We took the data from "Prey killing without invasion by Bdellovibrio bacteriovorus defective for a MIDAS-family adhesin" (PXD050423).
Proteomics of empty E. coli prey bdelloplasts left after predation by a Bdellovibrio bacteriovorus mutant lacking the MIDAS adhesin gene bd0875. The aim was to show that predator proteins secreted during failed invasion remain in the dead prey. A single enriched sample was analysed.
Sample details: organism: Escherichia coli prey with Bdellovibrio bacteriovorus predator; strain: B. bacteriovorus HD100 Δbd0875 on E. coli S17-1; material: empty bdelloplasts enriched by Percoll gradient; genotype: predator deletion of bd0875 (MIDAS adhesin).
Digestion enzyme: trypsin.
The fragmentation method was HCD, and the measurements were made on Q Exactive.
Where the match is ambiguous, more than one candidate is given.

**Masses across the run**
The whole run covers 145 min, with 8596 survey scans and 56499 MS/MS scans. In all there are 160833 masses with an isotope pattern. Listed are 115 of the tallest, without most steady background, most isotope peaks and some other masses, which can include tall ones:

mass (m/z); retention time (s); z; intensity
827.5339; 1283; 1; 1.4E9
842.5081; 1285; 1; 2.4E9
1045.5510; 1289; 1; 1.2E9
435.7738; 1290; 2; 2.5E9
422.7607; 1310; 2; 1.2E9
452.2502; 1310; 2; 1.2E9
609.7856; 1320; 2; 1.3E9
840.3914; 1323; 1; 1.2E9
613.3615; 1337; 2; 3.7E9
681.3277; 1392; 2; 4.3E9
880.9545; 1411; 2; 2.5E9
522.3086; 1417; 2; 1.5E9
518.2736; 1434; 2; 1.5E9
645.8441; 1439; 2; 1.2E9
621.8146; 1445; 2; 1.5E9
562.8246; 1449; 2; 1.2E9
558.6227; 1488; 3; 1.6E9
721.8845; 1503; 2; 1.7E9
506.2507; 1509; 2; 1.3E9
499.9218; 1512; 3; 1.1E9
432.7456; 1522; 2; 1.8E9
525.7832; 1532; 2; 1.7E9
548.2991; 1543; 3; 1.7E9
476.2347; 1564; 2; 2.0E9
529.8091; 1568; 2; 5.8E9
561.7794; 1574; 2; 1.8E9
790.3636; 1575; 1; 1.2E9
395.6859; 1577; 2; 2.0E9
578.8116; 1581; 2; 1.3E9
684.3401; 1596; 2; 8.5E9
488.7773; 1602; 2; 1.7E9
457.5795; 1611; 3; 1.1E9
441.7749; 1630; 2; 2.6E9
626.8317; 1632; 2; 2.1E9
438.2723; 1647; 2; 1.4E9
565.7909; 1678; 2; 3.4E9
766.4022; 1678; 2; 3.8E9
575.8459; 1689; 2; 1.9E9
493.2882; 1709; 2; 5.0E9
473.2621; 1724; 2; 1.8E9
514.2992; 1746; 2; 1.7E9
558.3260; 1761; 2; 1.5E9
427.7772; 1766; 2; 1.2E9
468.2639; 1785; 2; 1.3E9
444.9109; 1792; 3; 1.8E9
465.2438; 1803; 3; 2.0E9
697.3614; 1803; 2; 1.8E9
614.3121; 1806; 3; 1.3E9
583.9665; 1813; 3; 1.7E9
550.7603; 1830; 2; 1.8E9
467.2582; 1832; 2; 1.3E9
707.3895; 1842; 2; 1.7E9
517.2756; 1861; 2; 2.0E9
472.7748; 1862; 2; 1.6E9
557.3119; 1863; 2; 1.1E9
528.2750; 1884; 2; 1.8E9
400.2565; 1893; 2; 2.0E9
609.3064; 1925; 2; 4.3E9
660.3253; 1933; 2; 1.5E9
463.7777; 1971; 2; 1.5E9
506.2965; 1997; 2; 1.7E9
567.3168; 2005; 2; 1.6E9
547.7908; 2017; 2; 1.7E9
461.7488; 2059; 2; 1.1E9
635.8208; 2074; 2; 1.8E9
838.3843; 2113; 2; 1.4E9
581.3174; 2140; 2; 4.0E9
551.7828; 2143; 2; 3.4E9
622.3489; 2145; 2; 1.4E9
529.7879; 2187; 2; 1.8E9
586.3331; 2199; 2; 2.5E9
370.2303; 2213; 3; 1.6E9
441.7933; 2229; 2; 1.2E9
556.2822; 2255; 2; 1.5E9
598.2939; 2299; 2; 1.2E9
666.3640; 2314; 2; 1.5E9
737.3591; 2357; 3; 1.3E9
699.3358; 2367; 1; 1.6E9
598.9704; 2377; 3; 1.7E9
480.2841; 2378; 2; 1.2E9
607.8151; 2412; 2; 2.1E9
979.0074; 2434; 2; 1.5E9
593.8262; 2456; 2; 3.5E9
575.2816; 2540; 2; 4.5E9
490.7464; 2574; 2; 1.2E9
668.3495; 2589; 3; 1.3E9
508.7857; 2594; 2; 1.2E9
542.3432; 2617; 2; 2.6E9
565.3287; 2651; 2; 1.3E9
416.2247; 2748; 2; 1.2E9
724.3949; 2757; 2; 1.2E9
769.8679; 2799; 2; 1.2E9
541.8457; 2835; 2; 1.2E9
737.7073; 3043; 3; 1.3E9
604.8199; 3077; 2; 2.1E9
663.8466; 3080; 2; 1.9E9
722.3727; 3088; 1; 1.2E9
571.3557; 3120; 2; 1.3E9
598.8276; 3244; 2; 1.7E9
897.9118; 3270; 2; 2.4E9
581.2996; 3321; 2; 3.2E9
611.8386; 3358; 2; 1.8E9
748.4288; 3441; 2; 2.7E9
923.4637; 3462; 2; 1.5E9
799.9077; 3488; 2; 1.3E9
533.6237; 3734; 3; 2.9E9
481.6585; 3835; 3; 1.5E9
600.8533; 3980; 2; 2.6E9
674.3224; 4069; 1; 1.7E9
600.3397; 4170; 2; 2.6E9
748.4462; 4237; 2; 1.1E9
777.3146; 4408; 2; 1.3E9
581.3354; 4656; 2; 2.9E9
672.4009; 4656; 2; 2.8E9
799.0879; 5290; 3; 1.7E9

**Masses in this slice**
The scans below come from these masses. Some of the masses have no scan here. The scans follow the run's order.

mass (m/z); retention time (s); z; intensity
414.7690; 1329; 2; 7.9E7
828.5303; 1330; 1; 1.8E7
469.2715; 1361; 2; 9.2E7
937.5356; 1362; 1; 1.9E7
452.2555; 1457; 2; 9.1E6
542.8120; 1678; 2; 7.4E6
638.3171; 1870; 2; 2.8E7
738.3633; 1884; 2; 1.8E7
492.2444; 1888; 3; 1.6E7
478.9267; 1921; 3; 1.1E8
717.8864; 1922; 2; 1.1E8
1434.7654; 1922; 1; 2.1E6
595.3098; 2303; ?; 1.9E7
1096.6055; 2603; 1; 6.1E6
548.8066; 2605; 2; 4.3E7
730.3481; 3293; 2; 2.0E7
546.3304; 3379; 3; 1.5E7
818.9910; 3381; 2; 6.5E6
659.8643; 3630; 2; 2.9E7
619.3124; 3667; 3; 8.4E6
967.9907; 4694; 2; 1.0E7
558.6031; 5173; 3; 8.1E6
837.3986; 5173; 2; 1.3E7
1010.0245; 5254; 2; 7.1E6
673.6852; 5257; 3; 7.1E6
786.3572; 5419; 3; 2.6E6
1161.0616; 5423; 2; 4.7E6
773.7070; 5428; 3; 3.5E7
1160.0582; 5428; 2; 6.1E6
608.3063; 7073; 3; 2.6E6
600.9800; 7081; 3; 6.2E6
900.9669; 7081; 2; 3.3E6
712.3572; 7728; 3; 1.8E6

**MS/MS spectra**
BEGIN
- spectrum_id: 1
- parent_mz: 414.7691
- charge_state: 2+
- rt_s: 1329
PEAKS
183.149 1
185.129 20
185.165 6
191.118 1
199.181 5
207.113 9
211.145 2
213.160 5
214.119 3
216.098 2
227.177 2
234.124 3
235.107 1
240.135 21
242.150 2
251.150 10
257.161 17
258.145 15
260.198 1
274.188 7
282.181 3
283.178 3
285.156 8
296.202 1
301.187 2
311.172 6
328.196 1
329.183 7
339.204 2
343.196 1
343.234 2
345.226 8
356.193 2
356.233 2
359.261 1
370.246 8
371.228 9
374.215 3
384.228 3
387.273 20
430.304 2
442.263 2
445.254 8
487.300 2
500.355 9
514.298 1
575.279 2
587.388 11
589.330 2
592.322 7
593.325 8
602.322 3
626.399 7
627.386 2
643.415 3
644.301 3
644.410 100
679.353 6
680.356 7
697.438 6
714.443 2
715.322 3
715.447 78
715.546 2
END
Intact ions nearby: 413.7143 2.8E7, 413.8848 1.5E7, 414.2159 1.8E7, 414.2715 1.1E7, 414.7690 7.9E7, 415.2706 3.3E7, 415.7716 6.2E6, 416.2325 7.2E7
Fragment matches:
* 274.19 = y2 +VR
* 387.27 = y3 +I
* 500.36 = y4 +I
* 587.39 = y5 +S
* 644.41 = y6 +G
* 715.45 = y7 +A
* 185.13 = b2 +LA
* 242.15 = b3 +G
* 329.18 = b4 +S
* 442.26 = b5 +I
* 257.16 = y2-17
* 370.25 = y3-17
* 626.40 = y6-18
* 627.39 = y6-17
* 697.44 = y7-18
* 311.17 = b4-18
* 301.19 = a4
* 185.17 = IV-28 internal
* 199.18 = II-28 internal
* 213.16 = IV internal
* 216.10 = AGS internal
* 227.18 = II internal
* 240.14 = GSI-18 internal
* 258.15 = GSI internal
* 371.23 = GSII internal
Peptide call: LAGSIIVR
Match confidence: high, 99%

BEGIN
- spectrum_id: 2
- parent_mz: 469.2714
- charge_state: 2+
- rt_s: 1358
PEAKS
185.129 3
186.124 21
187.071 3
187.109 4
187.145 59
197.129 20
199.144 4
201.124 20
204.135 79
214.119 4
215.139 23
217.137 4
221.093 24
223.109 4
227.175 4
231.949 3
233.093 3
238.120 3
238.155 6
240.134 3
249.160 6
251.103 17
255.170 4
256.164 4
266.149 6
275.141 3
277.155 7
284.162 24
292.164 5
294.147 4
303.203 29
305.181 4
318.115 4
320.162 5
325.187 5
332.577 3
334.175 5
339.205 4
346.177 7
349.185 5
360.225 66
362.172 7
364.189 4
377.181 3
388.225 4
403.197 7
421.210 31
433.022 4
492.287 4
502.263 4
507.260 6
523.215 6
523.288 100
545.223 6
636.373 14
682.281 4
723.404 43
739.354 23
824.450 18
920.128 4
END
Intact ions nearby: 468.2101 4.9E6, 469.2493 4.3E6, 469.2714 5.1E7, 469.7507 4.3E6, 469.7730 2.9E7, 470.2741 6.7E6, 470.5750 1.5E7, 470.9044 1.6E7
Fragment matches:
* 204.14 = y2 +GK
* 303.20 = y3 +V
* 360.23 = y4 +G
* 523.29 = y5 +Y
* 636.37 = y6 +I
* 723.40 = y7 +S
* 824.45 = y8 +T
* 215.14 = b2 +LT
* 186.12 = y2-18
* 187.11 = y2-17
* 197.13 = b2-18
* 284.16 = b3-18
* 187.15 = a2
* 201.12 = SI internal
* 214.12 = GVG internal
* 221.09 = YG internal
* 249.16 = IY-28 internal
* 277.16 = IY internal
* 320.16 = YGV internal
* 334.18 = IYG internal
* 346.18 = SIY-18 internal
* 364.19 = SIY internal
* 377.18 = YGVG internal
* 421.21 = SIYG internal
Peptide call: LTSIYGVGK
Match confidence: high, 99%

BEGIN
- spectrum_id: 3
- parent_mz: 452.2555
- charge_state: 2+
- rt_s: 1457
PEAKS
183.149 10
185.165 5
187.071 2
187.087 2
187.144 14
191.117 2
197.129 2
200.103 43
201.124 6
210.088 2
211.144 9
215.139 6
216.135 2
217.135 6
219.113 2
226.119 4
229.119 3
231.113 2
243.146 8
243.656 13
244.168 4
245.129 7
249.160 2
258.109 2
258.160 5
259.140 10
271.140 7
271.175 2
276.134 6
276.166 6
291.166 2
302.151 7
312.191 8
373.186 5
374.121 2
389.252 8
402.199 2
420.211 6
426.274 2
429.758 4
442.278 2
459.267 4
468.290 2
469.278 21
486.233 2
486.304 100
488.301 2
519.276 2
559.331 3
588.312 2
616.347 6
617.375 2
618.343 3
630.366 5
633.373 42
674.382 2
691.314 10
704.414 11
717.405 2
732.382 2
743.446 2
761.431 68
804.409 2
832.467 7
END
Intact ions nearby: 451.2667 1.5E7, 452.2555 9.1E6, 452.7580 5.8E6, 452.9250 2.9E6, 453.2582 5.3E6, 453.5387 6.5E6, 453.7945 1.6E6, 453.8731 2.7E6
Fragment matches:
* 276.17 = y2 +TR
* 389.25 = y3 +L
* 486.30 = y4 +P
* 243.66 = y4^2+
* 633.37 = y5 +F
* 704.41 = y6 +A
* 761.43 = y7 +G
* 832.47 = y8 +A
* 200.10 = b3 +AAG
* 271.14 = b4 +A
* 258.16 = y2-18
* 259.14 = y2-17
* 468.29 = y4-18
* 469.28 = y4-17
* 616.35 = y5-17
* 243.15 = a4
* 183.15 = PL-28 internal
* 187.14 = LT-28 internal
* 191.12 = AF-28 internal
* 197.13 = LT-18 internal
* 211.14 = PL internal
* 215.14 = LT internal
* 217.14 = FP-28 internal
* 219.11 = AF internal
* 245.13 = FP internal
* 276.13 = GAF internal
* 312.19 = PLT internal
* 373.19 = GAFP internal
Peptide call: AAGAFPLTR
Match confidence: high, 99%

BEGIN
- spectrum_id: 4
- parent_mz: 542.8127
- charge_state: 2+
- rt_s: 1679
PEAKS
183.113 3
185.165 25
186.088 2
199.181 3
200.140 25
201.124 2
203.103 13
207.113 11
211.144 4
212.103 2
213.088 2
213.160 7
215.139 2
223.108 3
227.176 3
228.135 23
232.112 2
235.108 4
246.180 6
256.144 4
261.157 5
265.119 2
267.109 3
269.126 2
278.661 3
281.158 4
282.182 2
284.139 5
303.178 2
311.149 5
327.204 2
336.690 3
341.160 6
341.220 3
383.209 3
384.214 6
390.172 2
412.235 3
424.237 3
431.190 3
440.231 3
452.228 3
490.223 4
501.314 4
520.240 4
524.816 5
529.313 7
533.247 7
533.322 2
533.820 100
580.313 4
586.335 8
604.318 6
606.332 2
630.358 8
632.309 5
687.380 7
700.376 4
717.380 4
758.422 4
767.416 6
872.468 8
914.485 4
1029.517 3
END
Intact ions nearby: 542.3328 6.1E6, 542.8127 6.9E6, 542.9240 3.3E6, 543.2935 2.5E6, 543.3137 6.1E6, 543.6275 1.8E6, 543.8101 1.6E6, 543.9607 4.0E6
Fragment matches:
* 246.18 = y2 +VK
* 529.31 = y4 +PW
* 586.34 = y5 +G
* 687.38 = y6 +T
* 758.42 = y7 +A
* 872.47 = y8 +N
* 213.16 = b2 +LV
* 327.20 = b3 +N
* 185.17 = a2
Peptide call: LVNATGPWVK
Match confidence: fairly high, 90%

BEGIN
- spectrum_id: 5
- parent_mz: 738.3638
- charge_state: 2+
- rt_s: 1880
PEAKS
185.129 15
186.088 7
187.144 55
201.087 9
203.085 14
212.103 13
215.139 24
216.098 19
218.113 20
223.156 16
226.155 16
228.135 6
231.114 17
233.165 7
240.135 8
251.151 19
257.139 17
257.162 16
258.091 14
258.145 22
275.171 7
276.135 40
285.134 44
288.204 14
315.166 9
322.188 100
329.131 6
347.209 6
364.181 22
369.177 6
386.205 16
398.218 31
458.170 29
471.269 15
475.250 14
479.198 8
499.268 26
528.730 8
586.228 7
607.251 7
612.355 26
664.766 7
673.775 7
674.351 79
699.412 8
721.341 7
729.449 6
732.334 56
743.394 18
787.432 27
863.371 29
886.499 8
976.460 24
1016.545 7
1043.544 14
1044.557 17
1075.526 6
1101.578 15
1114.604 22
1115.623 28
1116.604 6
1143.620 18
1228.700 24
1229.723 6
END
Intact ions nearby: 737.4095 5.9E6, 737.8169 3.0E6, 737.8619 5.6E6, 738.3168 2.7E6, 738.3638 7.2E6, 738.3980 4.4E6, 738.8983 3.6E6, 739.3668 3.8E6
Fragment matches:
* 275.17 = y2 +QK
* 475.25 = y4 +AE
* 732.33 = y6 +PC(+57.02)
* 863.37 = y7 +M
* 976.46 = y8 +L
* 215.14 = b2 +TI
* 499.27 = b4 +FH
* 612.36 = b5 +L
* 743.39 = b6 +M
* 257.16 = y2-18
* 258.15 = y2-17
* 386.21 = y3-18
* 187.14 = a2
* 471.27 = a4
* 398.22 = IFH internal
* 458.17 = PC(+57.02)AE internal
* 586.23 = PC(+57.02)AEQ internal
Peptide call: TIFHLMPC(+57.02)AEQK as its M+1 isotope
Match confidence: high, 99%

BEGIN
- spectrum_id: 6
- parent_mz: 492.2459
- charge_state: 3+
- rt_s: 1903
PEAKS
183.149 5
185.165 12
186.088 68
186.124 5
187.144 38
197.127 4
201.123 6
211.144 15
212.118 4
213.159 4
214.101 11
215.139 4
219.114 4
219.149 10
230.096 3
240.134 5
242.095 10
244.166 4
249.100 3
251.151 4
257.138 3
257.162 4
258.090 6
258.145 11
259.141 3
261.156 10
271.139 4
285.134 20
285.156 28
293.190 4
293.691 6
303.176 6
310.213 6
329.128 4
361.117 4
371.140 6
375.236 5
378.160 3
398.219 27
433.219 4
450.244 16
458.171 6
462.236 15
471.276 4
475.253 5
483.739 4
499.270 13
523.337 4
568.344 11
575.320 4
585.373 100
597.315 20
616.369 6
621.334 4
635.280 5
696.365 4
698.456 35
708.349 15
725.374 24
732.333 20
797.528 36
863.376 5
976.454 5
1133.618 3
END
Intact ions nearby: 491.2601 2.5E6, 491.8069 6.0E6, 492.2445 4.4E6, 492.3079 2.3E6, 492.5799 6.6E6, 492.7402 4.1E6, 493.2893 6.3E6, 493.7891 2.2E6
Fragment matches:
* 475.25 = y4
* 635.28 = y5 +C(+57.02)
* 732.33 = y6 +P
* 863.38 = y7 +M
* 976.45 = y8 +L
* 215.14 = b2 +TI
* 499.27 = b4 +FH
* 257.16 = y2-18
* 258.15 = y2-17
* 197.13 = b2-18
* 725.37 = b6-18
* 187.14 = a2
Peptide call: TIFHLMPC(+57.02)AEQK
Match confidence: high, 99%
Probable second peptide in the scan: GQVLPLVTR, 2+, precursor 491.81. Ions: b2 186.09, b3 285.16, y3 375.24, y5 585.37, y6 698.46, y7 797.53

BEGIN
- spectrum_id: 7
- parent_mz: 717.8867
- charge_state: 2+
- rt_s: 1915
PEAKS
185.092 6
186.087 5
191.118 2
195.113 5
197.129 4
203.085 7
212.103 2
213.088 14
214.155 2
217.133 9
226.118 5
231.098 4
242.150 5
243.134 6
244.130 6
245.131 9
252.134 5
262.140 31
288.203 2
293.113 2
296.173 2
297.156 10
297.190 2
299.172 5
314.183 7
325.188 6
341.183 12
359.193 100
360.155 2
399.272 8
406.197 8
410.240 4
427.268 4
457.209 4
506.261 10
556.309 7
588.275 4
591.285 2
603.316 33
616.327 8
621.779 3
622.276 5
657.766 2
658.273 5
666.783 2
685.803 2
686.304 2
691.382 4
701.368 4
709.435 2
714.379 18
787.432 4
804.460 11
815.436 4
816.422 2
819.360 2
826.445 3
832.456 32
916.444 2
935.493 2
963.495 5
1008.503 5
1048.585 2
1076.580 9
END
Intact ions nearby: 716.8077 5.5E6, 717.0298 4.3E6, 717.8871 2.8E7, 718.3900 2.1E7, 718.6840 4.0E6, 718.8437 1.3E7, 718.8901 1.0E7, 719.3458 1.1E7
Fragment matches:
* 262.14 = y2 +DK
* 359.19 = y3 +P
* 506.26 = y4 +F
* 603.32 = y5 +P
* 1008.50 = y8 +EYI
* 314.18 = b3 +KGQ
* 427.27 = b4 +I
* 556.31 = b5 +E
* 832.46 = b7 +YI
* 1076.58 = b9 +PF
* 244.13 = y2-18
* 341.18 = y3-18
* 616.33 = y10-18^2+
* 296.17 = b3-18
* 297.16 = b3-17
* 410.24 = b4-17
* 701.37 = b6-18
* 815.44 = b7-17
* 399.27 = a4
* 804.46 = a7
* 1048.59 = a9
* 185.09 = PD-28 internal
* 186.09 = GQ internal
* 213.09 = PD internal
* 214.16 = QI-28 internal
* 242.15 = QI internal
* 243.13 = IE internal
* 293.11 = EY internal
* 299.17 = GQI internal
* 360.16 = FPD internal
* 406.20 = IEY internal
* 457.21 = PFPD internal
Peptide call: KGQIEYIPFPDK
Match confidence: high, 99%

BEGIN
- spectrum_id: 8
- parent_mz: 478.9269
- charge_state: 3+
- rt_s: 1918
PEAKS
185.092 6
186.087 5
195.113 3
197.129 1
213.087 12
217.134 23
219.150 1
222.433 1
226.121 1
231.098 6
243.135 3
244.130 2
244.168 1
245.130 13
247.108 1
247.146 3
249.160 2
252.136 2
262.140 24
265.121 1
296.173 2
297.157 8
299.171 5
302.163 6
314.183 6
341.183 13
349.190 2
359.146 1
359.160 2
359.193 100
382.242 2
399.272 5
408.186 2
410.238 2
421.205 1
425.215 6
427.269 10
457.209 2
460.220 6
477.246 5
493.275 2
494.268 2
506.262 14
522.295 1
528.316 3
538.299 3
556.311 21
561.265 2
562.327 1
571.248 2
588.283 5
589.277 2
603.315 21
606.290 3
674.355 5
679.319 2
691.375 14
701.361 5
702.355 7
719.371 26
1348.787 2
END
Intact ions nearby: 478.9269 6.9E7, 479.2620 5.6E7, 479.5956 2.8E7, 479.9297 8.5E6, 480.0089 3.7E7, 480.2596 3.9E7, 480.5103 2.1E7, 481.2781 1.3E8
The same neutral mass as scan 7, in a different charge state and at about the same time. The peaks in common include that scan's b3, b4, b5, y2, y3, y4 and y5.
Fragment matches:
* 262.14 = y2 +DK
* 359.19 = y3 +P
* 506.26 = y4 +F
* 603.32 = y5 +P
* 302.16 = y5^2+
* 314.18 = b3 +KGQ
* 427.27 = b4 +I
* 556.31 = b5 +E
* 719.37 = b6 +Y
* 244.13 = y2-18
* 341.18 = y3-18
* 296.17 = b3-18
* 297.16 = b3-17
* 410.24 = b4-17
* 538.30 = b5-18
* 701.36 = b6-18
* 702.36 = b6-17
* 399.27 = a4
* 528.32 = a5
* 691.38 = a6
* 185.09 = PD-28 internal
* 186.09 = GQ internal
* 213.09 = PD internal
* 217.13 = PF-28 internal
* 243.14 = IE internal
* 245.13 = PF internal
* 299.17 = GQI internal
* 457.21 = PFPD internal
Peptide call: KGQIEYIPFPDK
Match confidence: high, 99%

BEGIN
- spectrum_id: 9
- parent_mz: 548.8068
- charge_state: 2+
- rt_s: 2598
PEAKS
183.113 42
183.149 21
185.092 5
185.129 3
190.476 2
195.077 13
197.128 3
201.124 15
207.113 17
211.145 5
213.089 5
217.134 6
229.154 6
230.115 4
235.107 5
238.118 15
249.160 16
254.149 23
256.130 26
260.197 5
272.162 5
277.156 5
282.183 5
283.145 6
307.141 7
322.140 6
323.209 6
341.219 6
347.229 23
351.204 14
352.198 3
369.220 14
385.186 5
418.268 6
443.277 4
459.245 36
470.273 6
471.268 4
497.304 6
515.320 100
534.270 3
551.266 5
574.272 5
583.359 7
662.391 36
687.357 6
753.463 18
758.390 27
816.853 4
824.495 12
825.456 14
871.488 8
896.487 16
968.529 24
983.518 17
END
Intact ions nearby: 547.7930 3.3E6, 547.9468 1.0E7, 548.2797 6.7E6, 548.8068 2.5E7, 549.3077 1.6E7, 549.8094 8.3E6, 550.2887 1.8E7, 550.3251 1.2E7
Fragment matches:
* 260.20 = y2 +LK
* 347.23 = y3 +S
* 418.27 = y4 +A
* 515.32 = y5 +P
* 662.39 = y6 +F
* 825.46 = y7 +Y
* 896.49 = y8 +A
* 983.52 = y9 +S
* 201.12 = b2 +LS
* 272.16 = b3 +A
* 497.30 = y5-18
* 249.16 = y5-18^2+
* 183.11 = b2-18
* 254.15 = b3-18
* 207.11 = AY-28 internal
* 235.11 = AY internal
* 238.12 = PAS-18 internal
* 256.13 = PAS internal
* 322.14 = SAY internal
Peptide call: LSAYFPASLK
Match confidence: high, 99%

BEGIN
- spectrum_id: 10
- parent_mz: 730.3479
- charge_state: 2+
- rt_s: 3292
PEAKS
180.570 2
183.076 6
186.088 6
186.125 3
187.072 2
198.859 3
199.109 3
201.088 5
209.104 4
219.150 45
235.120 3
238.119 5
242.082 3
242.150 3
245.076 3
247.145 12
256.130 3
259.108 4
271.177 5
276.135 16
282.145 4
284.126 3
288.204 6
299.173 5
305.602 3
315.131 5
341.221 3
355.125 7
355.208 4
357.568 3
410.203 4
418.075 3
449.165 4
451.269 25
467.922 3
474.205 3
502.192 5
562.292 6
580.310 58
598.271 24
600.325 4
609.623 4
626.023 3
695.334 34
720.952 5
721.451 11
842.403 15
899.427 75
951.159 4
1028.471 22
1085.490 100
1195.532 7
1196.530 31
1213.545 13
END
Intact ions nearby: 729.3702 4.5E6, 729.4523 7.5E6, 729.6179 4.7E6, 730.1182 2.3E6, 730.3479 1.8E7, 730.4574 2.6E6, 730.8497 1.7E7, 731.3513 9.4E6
Fragment matches:
* 288.20 = y2 +LR
* 451.27 = y3 +Y
* 580.31 = y4 +E
* 695.33 = y5 +D
* 842.40 = y6 +F
* 899.43 = y7 +G
* 1028.47 = y8 +E
* 1085.49 = y9 +G
* 1213.55 = y10 +Q
* 247.15 = b2 +VF
* 271.18 = y2-17
* 1195.53 = y10-18
* 1196.53 = y10-17
* 598.27 = y10-18^2+
* 219.15 = a2
* 186.09 = QG internal
* 187.07 = GE internal
* 245.08 = DE internal
* 276.14 = FQ internal
* 315.13 = QGE internal
* 449.17 = EGFD internal
Peptide call: VFQGEGFDEYLR
Match confidence: high, 99%

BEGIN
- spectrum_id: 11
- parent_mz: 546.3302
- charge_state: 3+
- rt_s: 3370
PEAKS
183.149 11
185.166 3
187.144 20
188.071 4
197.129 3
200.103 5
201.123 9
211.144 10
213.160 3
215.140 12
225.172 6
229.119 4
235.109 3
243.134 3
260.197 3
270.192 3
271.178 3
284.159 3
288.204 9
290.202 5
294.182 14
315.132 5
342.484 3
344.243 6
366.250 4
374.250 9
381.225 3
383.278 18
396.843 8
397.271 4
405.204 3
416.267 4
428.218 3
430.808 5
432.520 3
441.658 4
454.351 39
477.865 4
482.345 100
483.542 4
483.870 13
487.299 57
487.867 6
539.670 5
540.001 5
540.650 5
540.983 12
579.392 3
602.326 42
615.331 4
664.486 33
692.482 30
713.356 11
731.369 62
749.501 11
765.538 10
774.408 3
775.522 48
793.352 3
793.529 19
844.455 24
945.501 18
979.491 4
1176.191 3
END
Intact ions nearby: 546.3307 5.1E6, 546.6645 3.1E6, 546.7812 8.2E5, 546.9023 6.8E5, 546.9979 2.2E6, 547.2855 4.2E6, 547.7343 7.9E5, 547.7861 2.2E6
Fragment matches:
* 288.20 = y2 +IR
* 416.27 = y3 +Q
* 487.30 = y4 +A
* 602.33 = y5 +D
* 731.37 = y6 +E
* 844.46 = y7 +I
* 945.50 = y8 +T
* 270.19 = b2 +RI
* 383.28 = b3 +L
* 482.35 = b4 +V
* 579.39 = b5 +P
* 290.20 = b5^2+
* 692.48 = b6 +L
* 793.53 = b7 +T
* 397.27 = b7^2+
* 271.18 = y2-17
* 713.36 = y6-18
* 366.25 = b3-17
* 775.52 = b7-18
* 454.35 = a4
* 664.49 = a6
* 765.54 = a7
* 540.65 = precursor-17^3+
* 183.15 = PL-28 internal
* 185.17 = LV-28 internal
* 187.14 = LT-28 internal
* 197.13 = VP internal
* 200.10 = AQ internal
* 211.14 = PL internal
* 213.16 = LV internal
* 215.14 = LT internal
* 243.13 = IE internal
* 315.13 = DAQ internal
Peptide call: RILVPLTIEDAQIR
Match confidence: high, 99%

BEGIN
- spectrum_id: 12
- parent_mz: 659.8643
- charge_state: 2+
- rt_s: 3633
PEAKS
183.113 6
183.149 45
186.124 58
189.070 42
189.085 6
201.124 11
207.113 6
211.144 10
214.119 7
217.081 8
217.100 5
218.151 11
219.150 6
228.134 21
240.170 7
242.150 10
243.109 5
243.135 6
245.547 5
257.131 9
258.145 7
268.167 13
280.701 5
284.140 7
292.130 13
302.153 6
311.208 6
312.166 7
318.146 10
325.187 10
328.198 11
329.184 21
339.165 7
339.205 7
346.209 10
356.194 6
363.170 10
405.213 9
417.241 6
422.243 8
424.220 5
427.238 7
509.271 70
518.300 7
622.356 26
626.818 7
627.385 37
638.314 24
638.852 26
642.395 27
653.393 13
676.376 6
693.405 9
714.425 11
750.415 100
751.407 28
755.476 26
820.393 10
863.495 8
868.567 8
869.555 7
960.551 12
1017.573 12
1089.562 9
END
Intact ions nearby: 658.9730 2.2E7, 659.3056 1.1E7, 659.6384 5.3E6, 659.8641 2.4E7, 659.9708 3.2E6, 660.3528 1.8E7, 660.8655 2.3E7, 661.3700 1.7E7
Fragment matches:
* 218.15 = y2 +AK
* 346.21 = y3 +Q
* 509.27 = y4 +Y
* 622.36 = y5 +I
* 750.42 = y7 +GA
* 863.50 = y8 +I
* 960.55 = y9 +P
* 1017.57 = y10 +G
* 189.07 = b2 +MG
* 302.15 = b3 +L
* 201.12 = y2-17
* 328.20 = y3-18
* 329.18 = y3-17
* 284.14 = b3-18
* 228.13 = GLG internal
* 242.15 = IGA internal
* 268.17 = LGP internal
* 325.19 = GLGP internal
* 339.21 = PIGA internal
* 405.21 = IYQ internal
Peptide call: MGLGPIGAIYQAK
Match confidence: high, 99%

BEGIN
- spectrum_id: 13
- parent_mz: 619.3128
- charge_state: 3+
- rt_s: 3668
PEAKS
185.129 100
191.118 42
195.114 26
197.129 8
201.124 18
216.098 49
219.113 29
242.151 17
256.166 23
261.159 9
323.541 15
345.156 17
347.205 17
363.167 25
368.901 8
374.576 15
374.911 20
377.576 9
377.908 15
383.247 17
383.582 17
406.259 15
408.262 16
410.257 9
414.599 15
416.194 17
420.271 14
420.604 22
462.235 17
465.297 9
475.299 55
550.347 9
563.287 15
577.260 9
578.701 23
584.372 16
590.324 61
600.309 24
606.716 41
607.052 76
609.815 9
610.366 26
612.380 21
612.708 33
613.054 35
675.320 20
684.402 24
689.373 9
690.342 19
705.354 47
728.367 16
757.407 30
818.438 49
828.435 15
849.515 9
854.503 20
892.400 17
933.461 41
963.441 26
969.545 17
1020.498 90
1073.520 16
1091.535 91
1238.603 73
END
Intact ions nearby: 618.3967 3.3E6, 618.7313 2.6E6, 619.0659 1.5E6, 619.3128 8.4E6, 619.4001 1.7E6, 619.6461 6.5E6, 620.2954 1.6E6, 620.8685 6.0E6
Fragment matches:
* 475.30 = y4
* 590.32 = y5 +D
* 705.35 = y6 +D
* 818.44 = y7 +L
* 933.46 = y8 +D
* 1020.50 = y9 +S
* 1091.54 = y10 +A
* 1238.60 = y11 +F
* 185.13 = b2 +LA
* 256.17 = b3 +A
* 1073.52 = y10-18
* 675.32 = y12-17^2+
* 191.12 = AF-28 internal
* 216.10 = SQ internal
* 219.11 = AF internal
* 345.16 = FSQ-18 internal
* 363.17 = FSQ internal
Peptide call: LAAFSQFASDLDDATRK
Match confidence: high, 99%

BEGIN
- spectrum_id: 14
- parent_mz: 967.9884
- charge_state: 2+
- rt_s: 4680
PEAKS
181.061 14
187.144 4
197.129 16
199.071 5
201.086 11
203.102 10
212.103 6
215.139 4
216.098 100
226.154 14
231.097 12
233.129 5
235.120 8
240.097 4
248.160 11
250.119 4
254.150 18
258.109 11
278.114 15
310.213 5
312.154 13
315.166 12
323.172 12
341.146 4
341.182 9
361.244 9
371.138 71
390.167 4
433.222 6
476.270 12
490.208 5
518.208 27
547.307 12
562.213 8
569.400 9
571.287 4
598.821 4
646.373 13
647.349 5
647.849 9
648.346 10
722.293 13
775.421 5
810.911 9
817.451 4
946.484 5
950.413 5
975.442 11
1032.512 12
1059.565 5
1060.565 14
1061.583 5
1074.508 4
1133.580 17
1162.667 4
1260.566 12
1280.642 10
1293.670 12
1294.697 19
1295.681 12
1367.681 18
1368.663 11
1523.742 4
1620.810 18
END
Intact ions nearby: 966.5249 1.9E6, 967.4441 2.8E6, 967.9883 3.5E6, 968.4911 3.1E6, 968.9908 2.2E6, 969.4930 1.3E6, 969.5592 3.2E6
Fragment matches:
* 248.16 = y2 +TK
* 361.24 = y3 +L
* 476.27 = y4 +D
* 547.31 = y5 +A
* 646.37 = y6 +V
* 775.42 = y7 +E
* 1133.58 = y10 +TEQ
* 1280.64 = y11 +F
* 1367.68 = y12 +S
* 1523.74 = y14 +GV
* 1620.81 = y15 +P
* 810.91 = y15^2+
* 216.10 = b2 +SQ
* 315.17 = b3 +V
* 1032.51 = b10
* 199.07 = b2-17
* 254.15 = VPG internal
* 341.18 = PGVS internal
Peptide call: SQVPGVSFTEQEVADLTK
Match confidence: high, 99%

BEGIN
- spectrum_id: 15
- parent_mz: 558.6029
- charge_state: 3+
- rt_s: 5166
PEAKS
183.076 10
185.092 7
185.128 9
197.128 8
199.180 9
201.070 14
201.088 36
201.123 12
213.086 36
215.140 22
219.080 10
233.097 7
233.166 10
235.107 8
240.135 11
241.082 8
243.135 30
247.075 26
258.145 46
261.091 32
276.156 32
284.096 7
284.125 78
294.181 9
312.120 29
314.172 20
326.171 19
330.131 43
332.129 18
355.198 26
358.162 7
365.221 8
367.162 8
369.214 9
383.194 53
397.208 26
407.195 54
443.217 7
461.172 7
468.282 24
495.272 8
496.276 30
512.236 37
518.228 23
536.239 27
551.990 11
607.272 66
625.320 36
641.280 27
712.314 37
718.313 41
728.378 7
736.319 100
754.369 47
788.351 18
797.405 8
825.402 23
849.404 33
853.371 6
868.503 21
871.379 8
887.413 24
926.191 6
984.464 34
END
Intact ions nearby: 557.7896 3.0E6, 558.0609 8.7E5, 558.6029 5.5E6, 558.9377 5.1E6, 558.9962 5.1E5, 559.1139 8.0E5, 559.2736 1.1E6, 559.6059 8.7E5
Fragment matches:
* 276.16 = y2 +EK
* 407.20 = y3 +M
* 536.24 = y4 +E
* 607.27 = y5 +A
* 736.32 = y6 +E
* 849.40 = y7 +I
* 326.17 = b3 +LPD
* 397.21 = b4 +A
* 496.28 = b5 +V
* 625.32 = b6 +E
* 754.37 = b7 +E
* 825.40 = b8 +A
* 258.15 = y2-18
* 518.23 = y4-18
* 718.31 = y6-18
* 369.21 = a4
* 468.28 = a5
* 797.41 = a8
* 284.13 = PDA internal
* 312.12 = EEA-18 internal
* 314.17 = EAI internal
* 330.13 = EEA internal
* 332.13 = AEM internal
* 358.16 = VEE internal
* 383.19 = PDAV internal
* 443.22 = EEAI internal
* 461.17 = EAEM internal
* 512.24 = PDAVE internal
* 641.28 = PDAVEE internal
Peptide call: LPDAVEEAIEAEMEK
Match confidence: high, 99%

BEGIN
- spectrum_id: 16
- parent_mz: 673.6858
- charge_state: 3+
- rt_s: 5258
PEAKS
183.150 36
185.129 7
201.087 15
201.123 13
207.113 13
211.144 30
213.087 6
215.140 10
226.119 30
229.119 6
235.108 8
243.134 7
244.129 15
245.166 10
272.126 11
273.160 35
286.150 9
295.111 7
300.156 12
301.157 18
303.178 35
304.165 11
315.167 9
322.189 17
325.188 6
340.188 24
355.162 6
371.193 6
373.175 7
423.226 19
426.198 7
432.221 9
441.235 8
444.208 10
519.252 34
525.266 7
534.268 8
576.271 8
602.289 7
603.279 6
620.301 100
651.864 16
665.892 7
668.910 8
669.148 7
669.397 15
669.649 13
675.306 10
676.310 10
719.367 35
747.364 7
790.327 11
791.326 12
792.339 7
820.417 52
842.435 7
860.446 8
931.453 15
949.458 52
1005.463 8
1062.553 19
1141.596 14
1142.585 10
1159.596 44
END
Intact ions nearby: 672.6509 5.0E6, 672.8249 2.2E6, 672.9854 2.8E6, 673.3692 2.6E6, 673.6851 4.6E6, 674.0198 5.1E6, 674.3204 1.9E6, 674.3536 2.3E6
Fragment matches:
* 303.18 = y2 +QR
* 432.22 = y3 +E
* 519.25 = y4 +S
* 620.30 = y5 +T
* 719.37 = y6 +V
* 820.42 = y7 +T
* 949.46 = y8 +E
* 1062.55 = y9 +L
* 1159.60 = y10 +P
* 244.13 = b3 +ATA
* 315.17 = b4 +A
* 444.21 = b5 +E
* 747.36 = b8 +VFG
* 860.45 = b9 +L
* 286.15 = y2-17
* 602.29 = y5-18
* 603.28 = y5-17
* 931.45 = y8-18
* 1141.60 = y10-18
* 226.12 = b3-18
* 426.20 = b5-18
* 525.27 = b6-18
* 842.44 = b9-18
* 183.15 = LP-28 internal
* 201.09 = AE internal
* 201.12 = TV internal
* 211.14 = LP internal
* 215.14 = LE-28 internal
* 229.12 = EV internal
* 243.13 = LE internal
* 272.13 = AAE internal
* 300.16 = AEV internal
* 304.17 = VFG internal
* 340.19 = PLE internal
* 371.19 = AAEV internal
* 373.18 = TAAE internal
* 441.24 = PLET internal
Peptide call: ATAAEVFGLPLETVTSEQR
Match confidence: high, 99%

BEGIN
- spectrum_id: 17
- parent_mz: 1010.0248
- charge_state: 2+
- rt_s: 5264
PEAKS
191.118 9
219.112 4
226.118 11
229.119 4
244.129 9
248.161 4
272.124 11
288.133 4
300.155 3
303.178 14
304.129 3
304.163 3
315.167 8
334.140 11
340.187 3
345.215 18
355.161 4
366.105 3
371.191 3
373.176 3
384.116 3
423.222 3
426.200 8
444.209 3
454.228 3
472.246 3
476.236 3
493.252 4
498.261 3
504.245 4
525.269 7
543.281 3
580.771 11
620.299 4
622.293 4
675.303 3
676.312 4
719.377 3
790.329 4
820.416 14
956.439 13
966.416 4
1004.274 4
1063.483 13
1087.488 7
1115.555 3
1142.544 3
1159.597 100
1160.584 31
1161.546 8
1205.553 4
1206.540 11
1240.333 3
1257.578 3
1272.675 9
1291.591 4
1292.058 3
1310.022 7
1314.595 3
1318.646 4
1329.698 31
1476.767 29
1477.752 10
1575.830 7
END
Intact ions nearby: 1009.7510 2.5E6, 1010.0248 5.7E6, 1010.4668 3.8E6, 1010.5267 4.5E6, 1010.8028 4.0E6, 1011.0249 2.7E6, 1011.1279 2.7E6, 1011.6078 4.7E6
The same neutral mass as scan 16, at another charge and at about the same time. Recurring here: scan 16's b3, b4, b5, y2, y5, y6, y7 and y10.
Fragment matches:
* 303.18 = y2 +QR
* 620.30 = y5 +TSE
* 719.38 = y6 +V
* 820.42 = y7 +T
* 1159.60 = y10 +PLE
* 1272.68 = y11 +L
* 1329.70 = y12 +G
* 1476.77 = y13 +F
* 1575.83 = y14 +V
* 244.13 = b3 +ATA
* 315.17 = b4 +A
* 444.21 = b5 +E
* 543.28 = b6 +V
* 226.12 = b3-18
* 426.20 = b5-18
* 525.27 = b6-18
* 229.12 = EV internal
* 272.12 = AAE internal
* 300.16 = AEV internal
* 304.16 = VFG internal
* 340.19 = PLE internal
* 371.19 = AAEV internal
Peptide call: ATAAEVFGLPLETVTSEQR
Match confidence: high, 99%

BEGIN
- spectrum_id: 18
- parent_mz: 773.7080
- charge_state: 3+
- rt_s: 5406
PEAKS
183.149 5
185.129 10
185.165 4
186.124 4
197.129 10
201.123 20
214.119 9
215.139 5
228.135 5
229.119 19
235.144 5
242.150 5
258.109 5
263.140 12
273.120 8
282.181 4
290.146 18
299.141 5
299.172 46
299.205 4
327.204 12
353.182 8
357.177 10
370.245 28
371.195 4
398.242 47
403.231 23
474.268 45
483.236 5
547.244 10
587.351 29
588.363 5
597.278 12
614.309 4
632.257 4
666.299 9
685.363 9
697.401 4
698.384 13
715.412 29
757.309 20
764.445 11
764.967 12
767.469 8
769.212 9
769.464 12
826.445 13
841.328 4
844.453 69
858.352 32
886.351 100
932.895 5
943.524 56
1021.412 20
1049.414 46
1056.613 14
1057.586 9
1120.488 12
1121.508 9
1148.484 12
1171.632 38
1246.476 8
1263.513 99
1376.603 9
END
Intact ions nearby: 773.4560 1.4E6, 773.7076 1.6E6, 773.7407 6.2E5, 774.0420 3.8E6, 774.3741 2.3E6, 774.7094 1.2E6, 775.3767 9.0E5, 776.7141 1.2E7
Fragment matches:
* 290.15 = y2 +DR
* 403.23 = y3 +I
* 474.27 = y4 +A
* 587.35 = y5 +L
* 715.41 = y6 +Q
* 844.45 = y7 +E
* 943.52 = y8 +V
* 1056.61 = y9 +I
* 1171.63 = y10 +D
* 483.24 = b3 +RYY
* 597.28 = b5 +GG
* 299.14 = b5^2+
* 757.31 = b6 +C(+57.02)
* 886.35 = b7 +E
* 1049.41 = b8 +Y
* 1148.48 = b9 +V
* 1263.51 = b10 +D
* 632.26 = b10^2+
* 1376.60 = b11 +I
* 273.12 = y2-17
* 697.40 = y6-18
* 698.38 = y6-17
* 826.45 = y7-18
* 1246.48 = b10-17
* 858.35 = a7
* 1120.49 = a9
* 185.13 = LA internal
* 201.12 = DI-28 internal
* 229.12 = DI internal
* 235.14 = YV-28 internal
* 242.15 = QL internal
* 258.11 = EQ internal
* 263.14 = YV internal
* 353.18 = EQL-18 internal
* 357.18 = VEQ internal
* 371.20 = EQL internal
Peptide call: RYYGGC(+57.02)EYVDIVEQLAIDR
Match confidence: high, 99%

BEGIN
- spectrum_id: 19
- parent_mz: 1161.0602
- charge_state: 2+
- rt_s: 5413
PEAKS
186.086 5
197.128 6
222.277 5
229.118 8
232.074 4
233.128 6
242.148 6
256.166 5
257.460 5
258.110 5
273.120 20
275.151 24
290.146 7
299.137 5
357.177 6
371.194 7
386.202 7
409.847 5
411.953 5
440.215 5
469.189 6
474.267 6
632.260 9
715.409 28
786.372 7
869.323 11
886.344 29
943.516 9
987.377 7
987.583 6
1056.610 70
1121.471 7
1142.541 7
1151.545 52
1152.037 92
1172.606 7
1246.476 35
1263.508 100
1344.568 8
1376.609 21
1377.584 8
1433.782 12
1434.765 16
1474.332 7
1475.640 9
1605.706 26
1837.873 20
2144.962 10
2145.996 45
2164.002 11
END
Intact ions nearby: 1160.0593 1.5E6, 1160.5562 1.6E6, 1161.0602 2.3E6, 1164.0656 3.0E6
Fragment matches:
* 290.15 = y2 +DR
* 474.27 = y4 +AI
* 715.41 = y6 +QL
* 943.52 = y8 +VE
* 1056.61 = y9 +I
* 1433.78 = y12 +YVD
* 886.34 = b7
* 1263.51 = b10 +YVD
* 632.26 = b10^2+
* 1376.61 = b11 +I
* 1475.64 = b12 +V
* 2144.96 = b18
* 273.12 = y2-17
* 386.20 = y3-17
* 2146.00 = y18-17
* 869.32 = b7-17
* 1246.48 = b10-17
* 1151.55 = precursor-17^2+
* 229.12 = DI internal
* 242.15 = QL internal
* 258.11 = EQ internal
* 357.18 = VEQ internal
* 371.19 = EQL internal
* 1152.04 = precursor-17^2+ isotope
Peptide call: RYYGGC(+57.02)EYVDIVEQLAIDR as its M+2 isotope
Match confidence: fairly high, 90%

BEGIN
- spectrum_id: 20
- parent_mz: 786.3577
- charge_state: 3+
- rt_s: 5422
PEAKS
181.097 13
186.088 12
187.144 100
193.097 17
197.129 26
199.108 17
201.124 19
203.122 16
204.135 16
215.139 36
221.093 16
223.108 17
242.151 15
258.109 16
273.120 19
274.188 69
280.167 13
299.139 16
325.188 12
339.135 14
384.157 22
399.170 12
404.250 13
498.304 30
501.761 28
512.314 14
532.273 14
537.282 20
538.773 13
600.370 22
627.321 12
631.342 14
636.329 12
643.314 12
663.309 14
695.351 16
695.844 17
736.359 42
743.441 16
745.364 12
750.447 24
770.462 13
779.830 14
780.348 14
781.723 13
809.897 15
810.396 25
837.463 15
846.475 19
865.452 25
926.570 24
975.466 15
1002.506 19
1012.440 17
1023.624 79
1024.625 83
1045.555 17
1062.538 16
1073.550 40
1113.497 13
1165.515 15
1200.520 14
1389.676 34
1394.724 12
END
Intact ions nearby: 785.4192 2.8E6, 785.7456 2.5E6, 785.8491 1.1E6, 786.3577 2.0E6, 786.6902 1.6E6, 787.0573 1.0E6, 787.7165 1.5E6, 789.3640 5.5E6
Fragment matches: nothing assigned
Peptide call: unidentified

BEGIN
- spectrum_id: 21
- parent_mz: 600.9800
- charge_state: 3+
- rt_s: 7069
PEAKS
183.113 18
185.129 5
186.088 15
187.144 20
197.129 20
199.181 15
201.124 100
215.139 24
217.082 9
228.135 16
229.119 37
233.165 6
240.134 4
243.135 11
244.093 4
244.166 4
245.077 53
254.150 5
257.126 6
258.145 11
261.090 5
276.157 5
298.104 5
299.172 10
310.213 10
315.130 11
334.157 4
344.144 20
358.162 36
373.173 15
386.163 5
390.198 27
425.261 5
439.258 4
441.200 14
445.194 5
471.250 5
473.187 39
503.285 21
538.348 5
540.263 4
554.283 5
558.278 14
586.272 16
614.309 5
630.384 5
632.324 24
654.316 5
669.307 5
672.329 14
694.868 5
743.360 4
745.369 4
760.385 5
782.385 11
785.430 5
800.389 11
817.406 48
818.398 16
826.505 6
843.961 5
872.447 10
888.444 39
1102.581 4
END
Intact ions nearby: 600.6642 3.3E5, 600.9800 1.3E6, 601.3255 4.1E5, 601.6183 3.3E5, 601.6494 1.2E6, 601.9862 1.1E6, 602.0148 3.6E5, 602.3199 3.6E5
Fragment matches:
* 276.16 = y2 +EK
* 390.20 = y3 +N
* 503.29 = y4 +L
* 632.32 = y5 +E
* 760.39 = y6 +Q
* 817.41 = y7 +G
* 888.44 = y8 +A
* 1102.58 = y10 +TI
* 229.12 = b2 +DL
* 344.14 = b3 +D
* 473.19 = b4 +E
* 586.27 = b5 +I
* 258.15 = y2-18
* 373.17 = y3-17
* 243.14 = y4-18^2+
* 614.31 = y5-18
* 743.36 = y6-17
* 782.39 = b7-18
* 201.12 = a2
* 445.19 = a4
* 558.28 = a5
* 185.13 = IA internal
* 186.09 = GQ internal
* 187.14 = IT-28 internal
* 197.13 = IT-18 internal
* 215.14 = IT internal
* 217.08 = DE-28 internal
* 228.14 = LN internal
* 244.09 = NE internal
* 245.08 = DE internal
* 257.13 = AGQ internal
* 315.13 = GQE internal
* 358.16 = LDE internal
Peptide call: DLDEIITIAGQELNEK
Match confidence: high, 99%

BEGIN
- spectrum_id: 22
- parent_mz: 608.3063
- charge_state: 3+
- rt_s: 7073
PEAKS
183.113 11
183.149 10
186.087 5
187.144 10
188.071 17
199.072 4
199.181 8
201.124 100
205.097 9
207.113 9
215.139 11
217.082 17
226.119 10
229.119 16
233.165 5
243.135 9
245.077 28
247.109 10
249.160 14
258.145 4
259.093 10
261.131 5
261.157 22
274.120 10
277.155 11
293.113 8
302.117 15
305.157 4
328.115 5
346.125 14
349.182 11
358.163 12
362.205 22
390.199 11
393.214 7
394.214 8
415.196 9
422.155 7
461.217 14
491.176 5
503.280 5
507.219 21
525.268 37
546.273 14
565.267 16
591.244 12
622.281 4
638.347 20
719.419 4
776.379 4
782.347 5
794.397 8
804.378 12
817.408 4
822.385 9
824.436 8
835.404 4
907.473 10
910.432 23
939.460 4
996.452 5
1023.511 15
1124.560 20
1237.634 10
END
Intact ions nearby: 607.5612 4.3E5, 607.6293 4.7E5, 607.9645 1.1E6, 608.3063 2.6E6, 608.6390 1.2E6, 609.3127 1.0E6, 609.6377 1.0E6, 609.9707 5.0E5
Fragment matches:
* 390.20 = y3 +NEK
* 503.28 = y4 +L
* 910.43 = y8
* 1023.51 = y9 +I
* 1124.56 = y10 +T
* 1237.63 = y11 +I
* 229.12 = b2 +DL
* 258.15 = y2-18
* 201.12 = a2
* 358.16 = LDE internal
* 507.22 = QE(+21.98)LN internal
Peptide call: DLDEIITIAGQELNEK with a sodium ion in place of a proton (+21.982 Da); the site is not settled
Match confidence: low, 40%

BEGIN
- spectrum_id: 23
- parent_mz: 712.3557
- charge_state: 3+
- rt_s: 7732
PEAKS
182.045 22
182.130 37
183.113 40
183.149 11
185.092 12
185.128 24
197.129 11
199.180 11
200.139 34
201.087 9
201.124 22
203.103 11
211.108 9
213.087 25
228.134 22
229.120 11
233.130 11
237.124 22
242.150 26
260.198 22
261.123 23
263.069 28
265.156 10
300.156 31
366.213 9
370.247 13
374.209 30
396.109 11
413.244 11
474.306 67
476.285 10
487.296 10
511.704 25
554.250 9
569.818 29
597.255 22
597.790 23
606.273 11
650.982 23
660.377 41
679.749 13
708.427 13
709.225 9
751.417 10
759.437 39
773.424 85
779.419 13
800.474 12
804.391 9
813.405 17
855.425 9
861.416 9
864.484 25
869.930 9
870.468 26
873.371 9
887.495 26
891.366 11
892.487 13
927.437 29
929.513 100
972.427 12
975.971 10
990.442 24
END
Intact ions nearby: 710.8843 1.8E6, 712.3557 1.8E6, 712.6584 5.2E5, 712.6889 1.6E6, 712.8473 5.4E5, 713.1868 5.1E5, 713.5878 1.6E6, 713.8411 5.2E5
Fragment matches:
* 474.31 = y4
* 759.44 = y7 +VAD
* 887.50 = y8 +Q
* 869.93 = y15^2+
* 927.44 = y16^2+ +D
* 975.97 = y17^2+ +P
* 650.98 = y17^3+
* 185.13 = b2 +IA
* 370.25 = y3-17
* 870.47 = y8-17
* 804.39 = y14-18^2+
* 861.42 = y15-17^2+
Peptide call: IAPDLSEEELIQVADSLVR, carrying a calcium ion in place of two protons (+37.947 Da) at an undetermined site
Match confidence: low, 40%

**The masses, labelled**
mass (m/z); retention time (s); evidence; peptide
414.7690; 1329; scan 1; LAGSIIVR
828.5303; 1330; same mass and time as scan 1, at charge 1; LAGSIIVR
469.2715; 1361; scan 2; LTSIYGVGK
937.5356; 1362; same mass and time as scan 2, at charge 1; LTSIYGVGK
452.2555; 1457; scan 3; AAGAFPLTR
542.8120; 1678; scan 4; LVNATGPWVK
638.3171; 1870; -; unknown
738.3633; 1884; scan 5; TIFHLMPC(+57.02)AEQK as its M+1 isotope
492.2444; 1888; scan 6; TIFHLMPC(+57.02)AEQK
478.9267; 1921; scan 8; KGQIEYIPFPDK
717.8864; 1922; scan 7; KGQIEYIPFPDK
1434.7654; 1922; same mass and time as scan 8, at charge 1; KGQIEYIPFPDK
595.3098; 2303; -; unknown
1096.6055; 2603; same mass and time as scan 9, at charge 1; LSAYFPASLK
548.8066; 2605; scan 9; LSAYFPASLK
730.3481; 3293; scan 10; VFQGEGFDEYLR
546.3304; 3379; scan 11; RILVPLTIEDAQIR
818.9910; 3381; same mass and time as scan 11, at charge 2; RILVPLTIEDAQIR
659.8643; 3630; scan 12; MGLGPIGAIYQAK
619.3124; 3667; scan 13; LAAFSQFASDLDDATRK
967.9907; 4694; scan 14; SQVPGVSFTEQEVADLTK
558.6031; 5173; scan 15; LPDAVEEAIEAEMEK
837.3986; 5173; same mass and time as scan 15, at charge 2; LPDAVEEAIEAEMEK
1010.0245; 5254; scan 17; ATAAEVFGLPLETVTSEQR
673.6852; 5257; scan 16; ATAAEVFGLPLETVTSEQR
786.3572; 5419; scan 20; unknown
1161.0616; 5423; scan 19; RYYGGC(+57.02)EYVDIVEQLAIDR as its M+2 isotope
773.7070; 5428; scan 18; RYYGGC(+57.02)EYVDIVEQLAIDR
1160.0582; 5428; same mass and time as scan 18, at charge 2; RYYGGC(+57.02)EYVDIVEQLAIDR
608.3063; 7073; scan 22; DLDEIITIAGQELNEK plus a sodium ion in place of a proton (+21.982 Da), site not determined (only a guess)
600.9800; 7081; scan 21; DLDEIITIAGQELNEK
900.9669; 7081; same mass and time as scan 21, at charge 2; DLDEIITIAGQELNEK
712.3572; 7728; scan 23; IAPDLSEEELIQVADSLVR with a calcium ion in place of two protons (+37.947 Da) (unlocalised) (only a guess)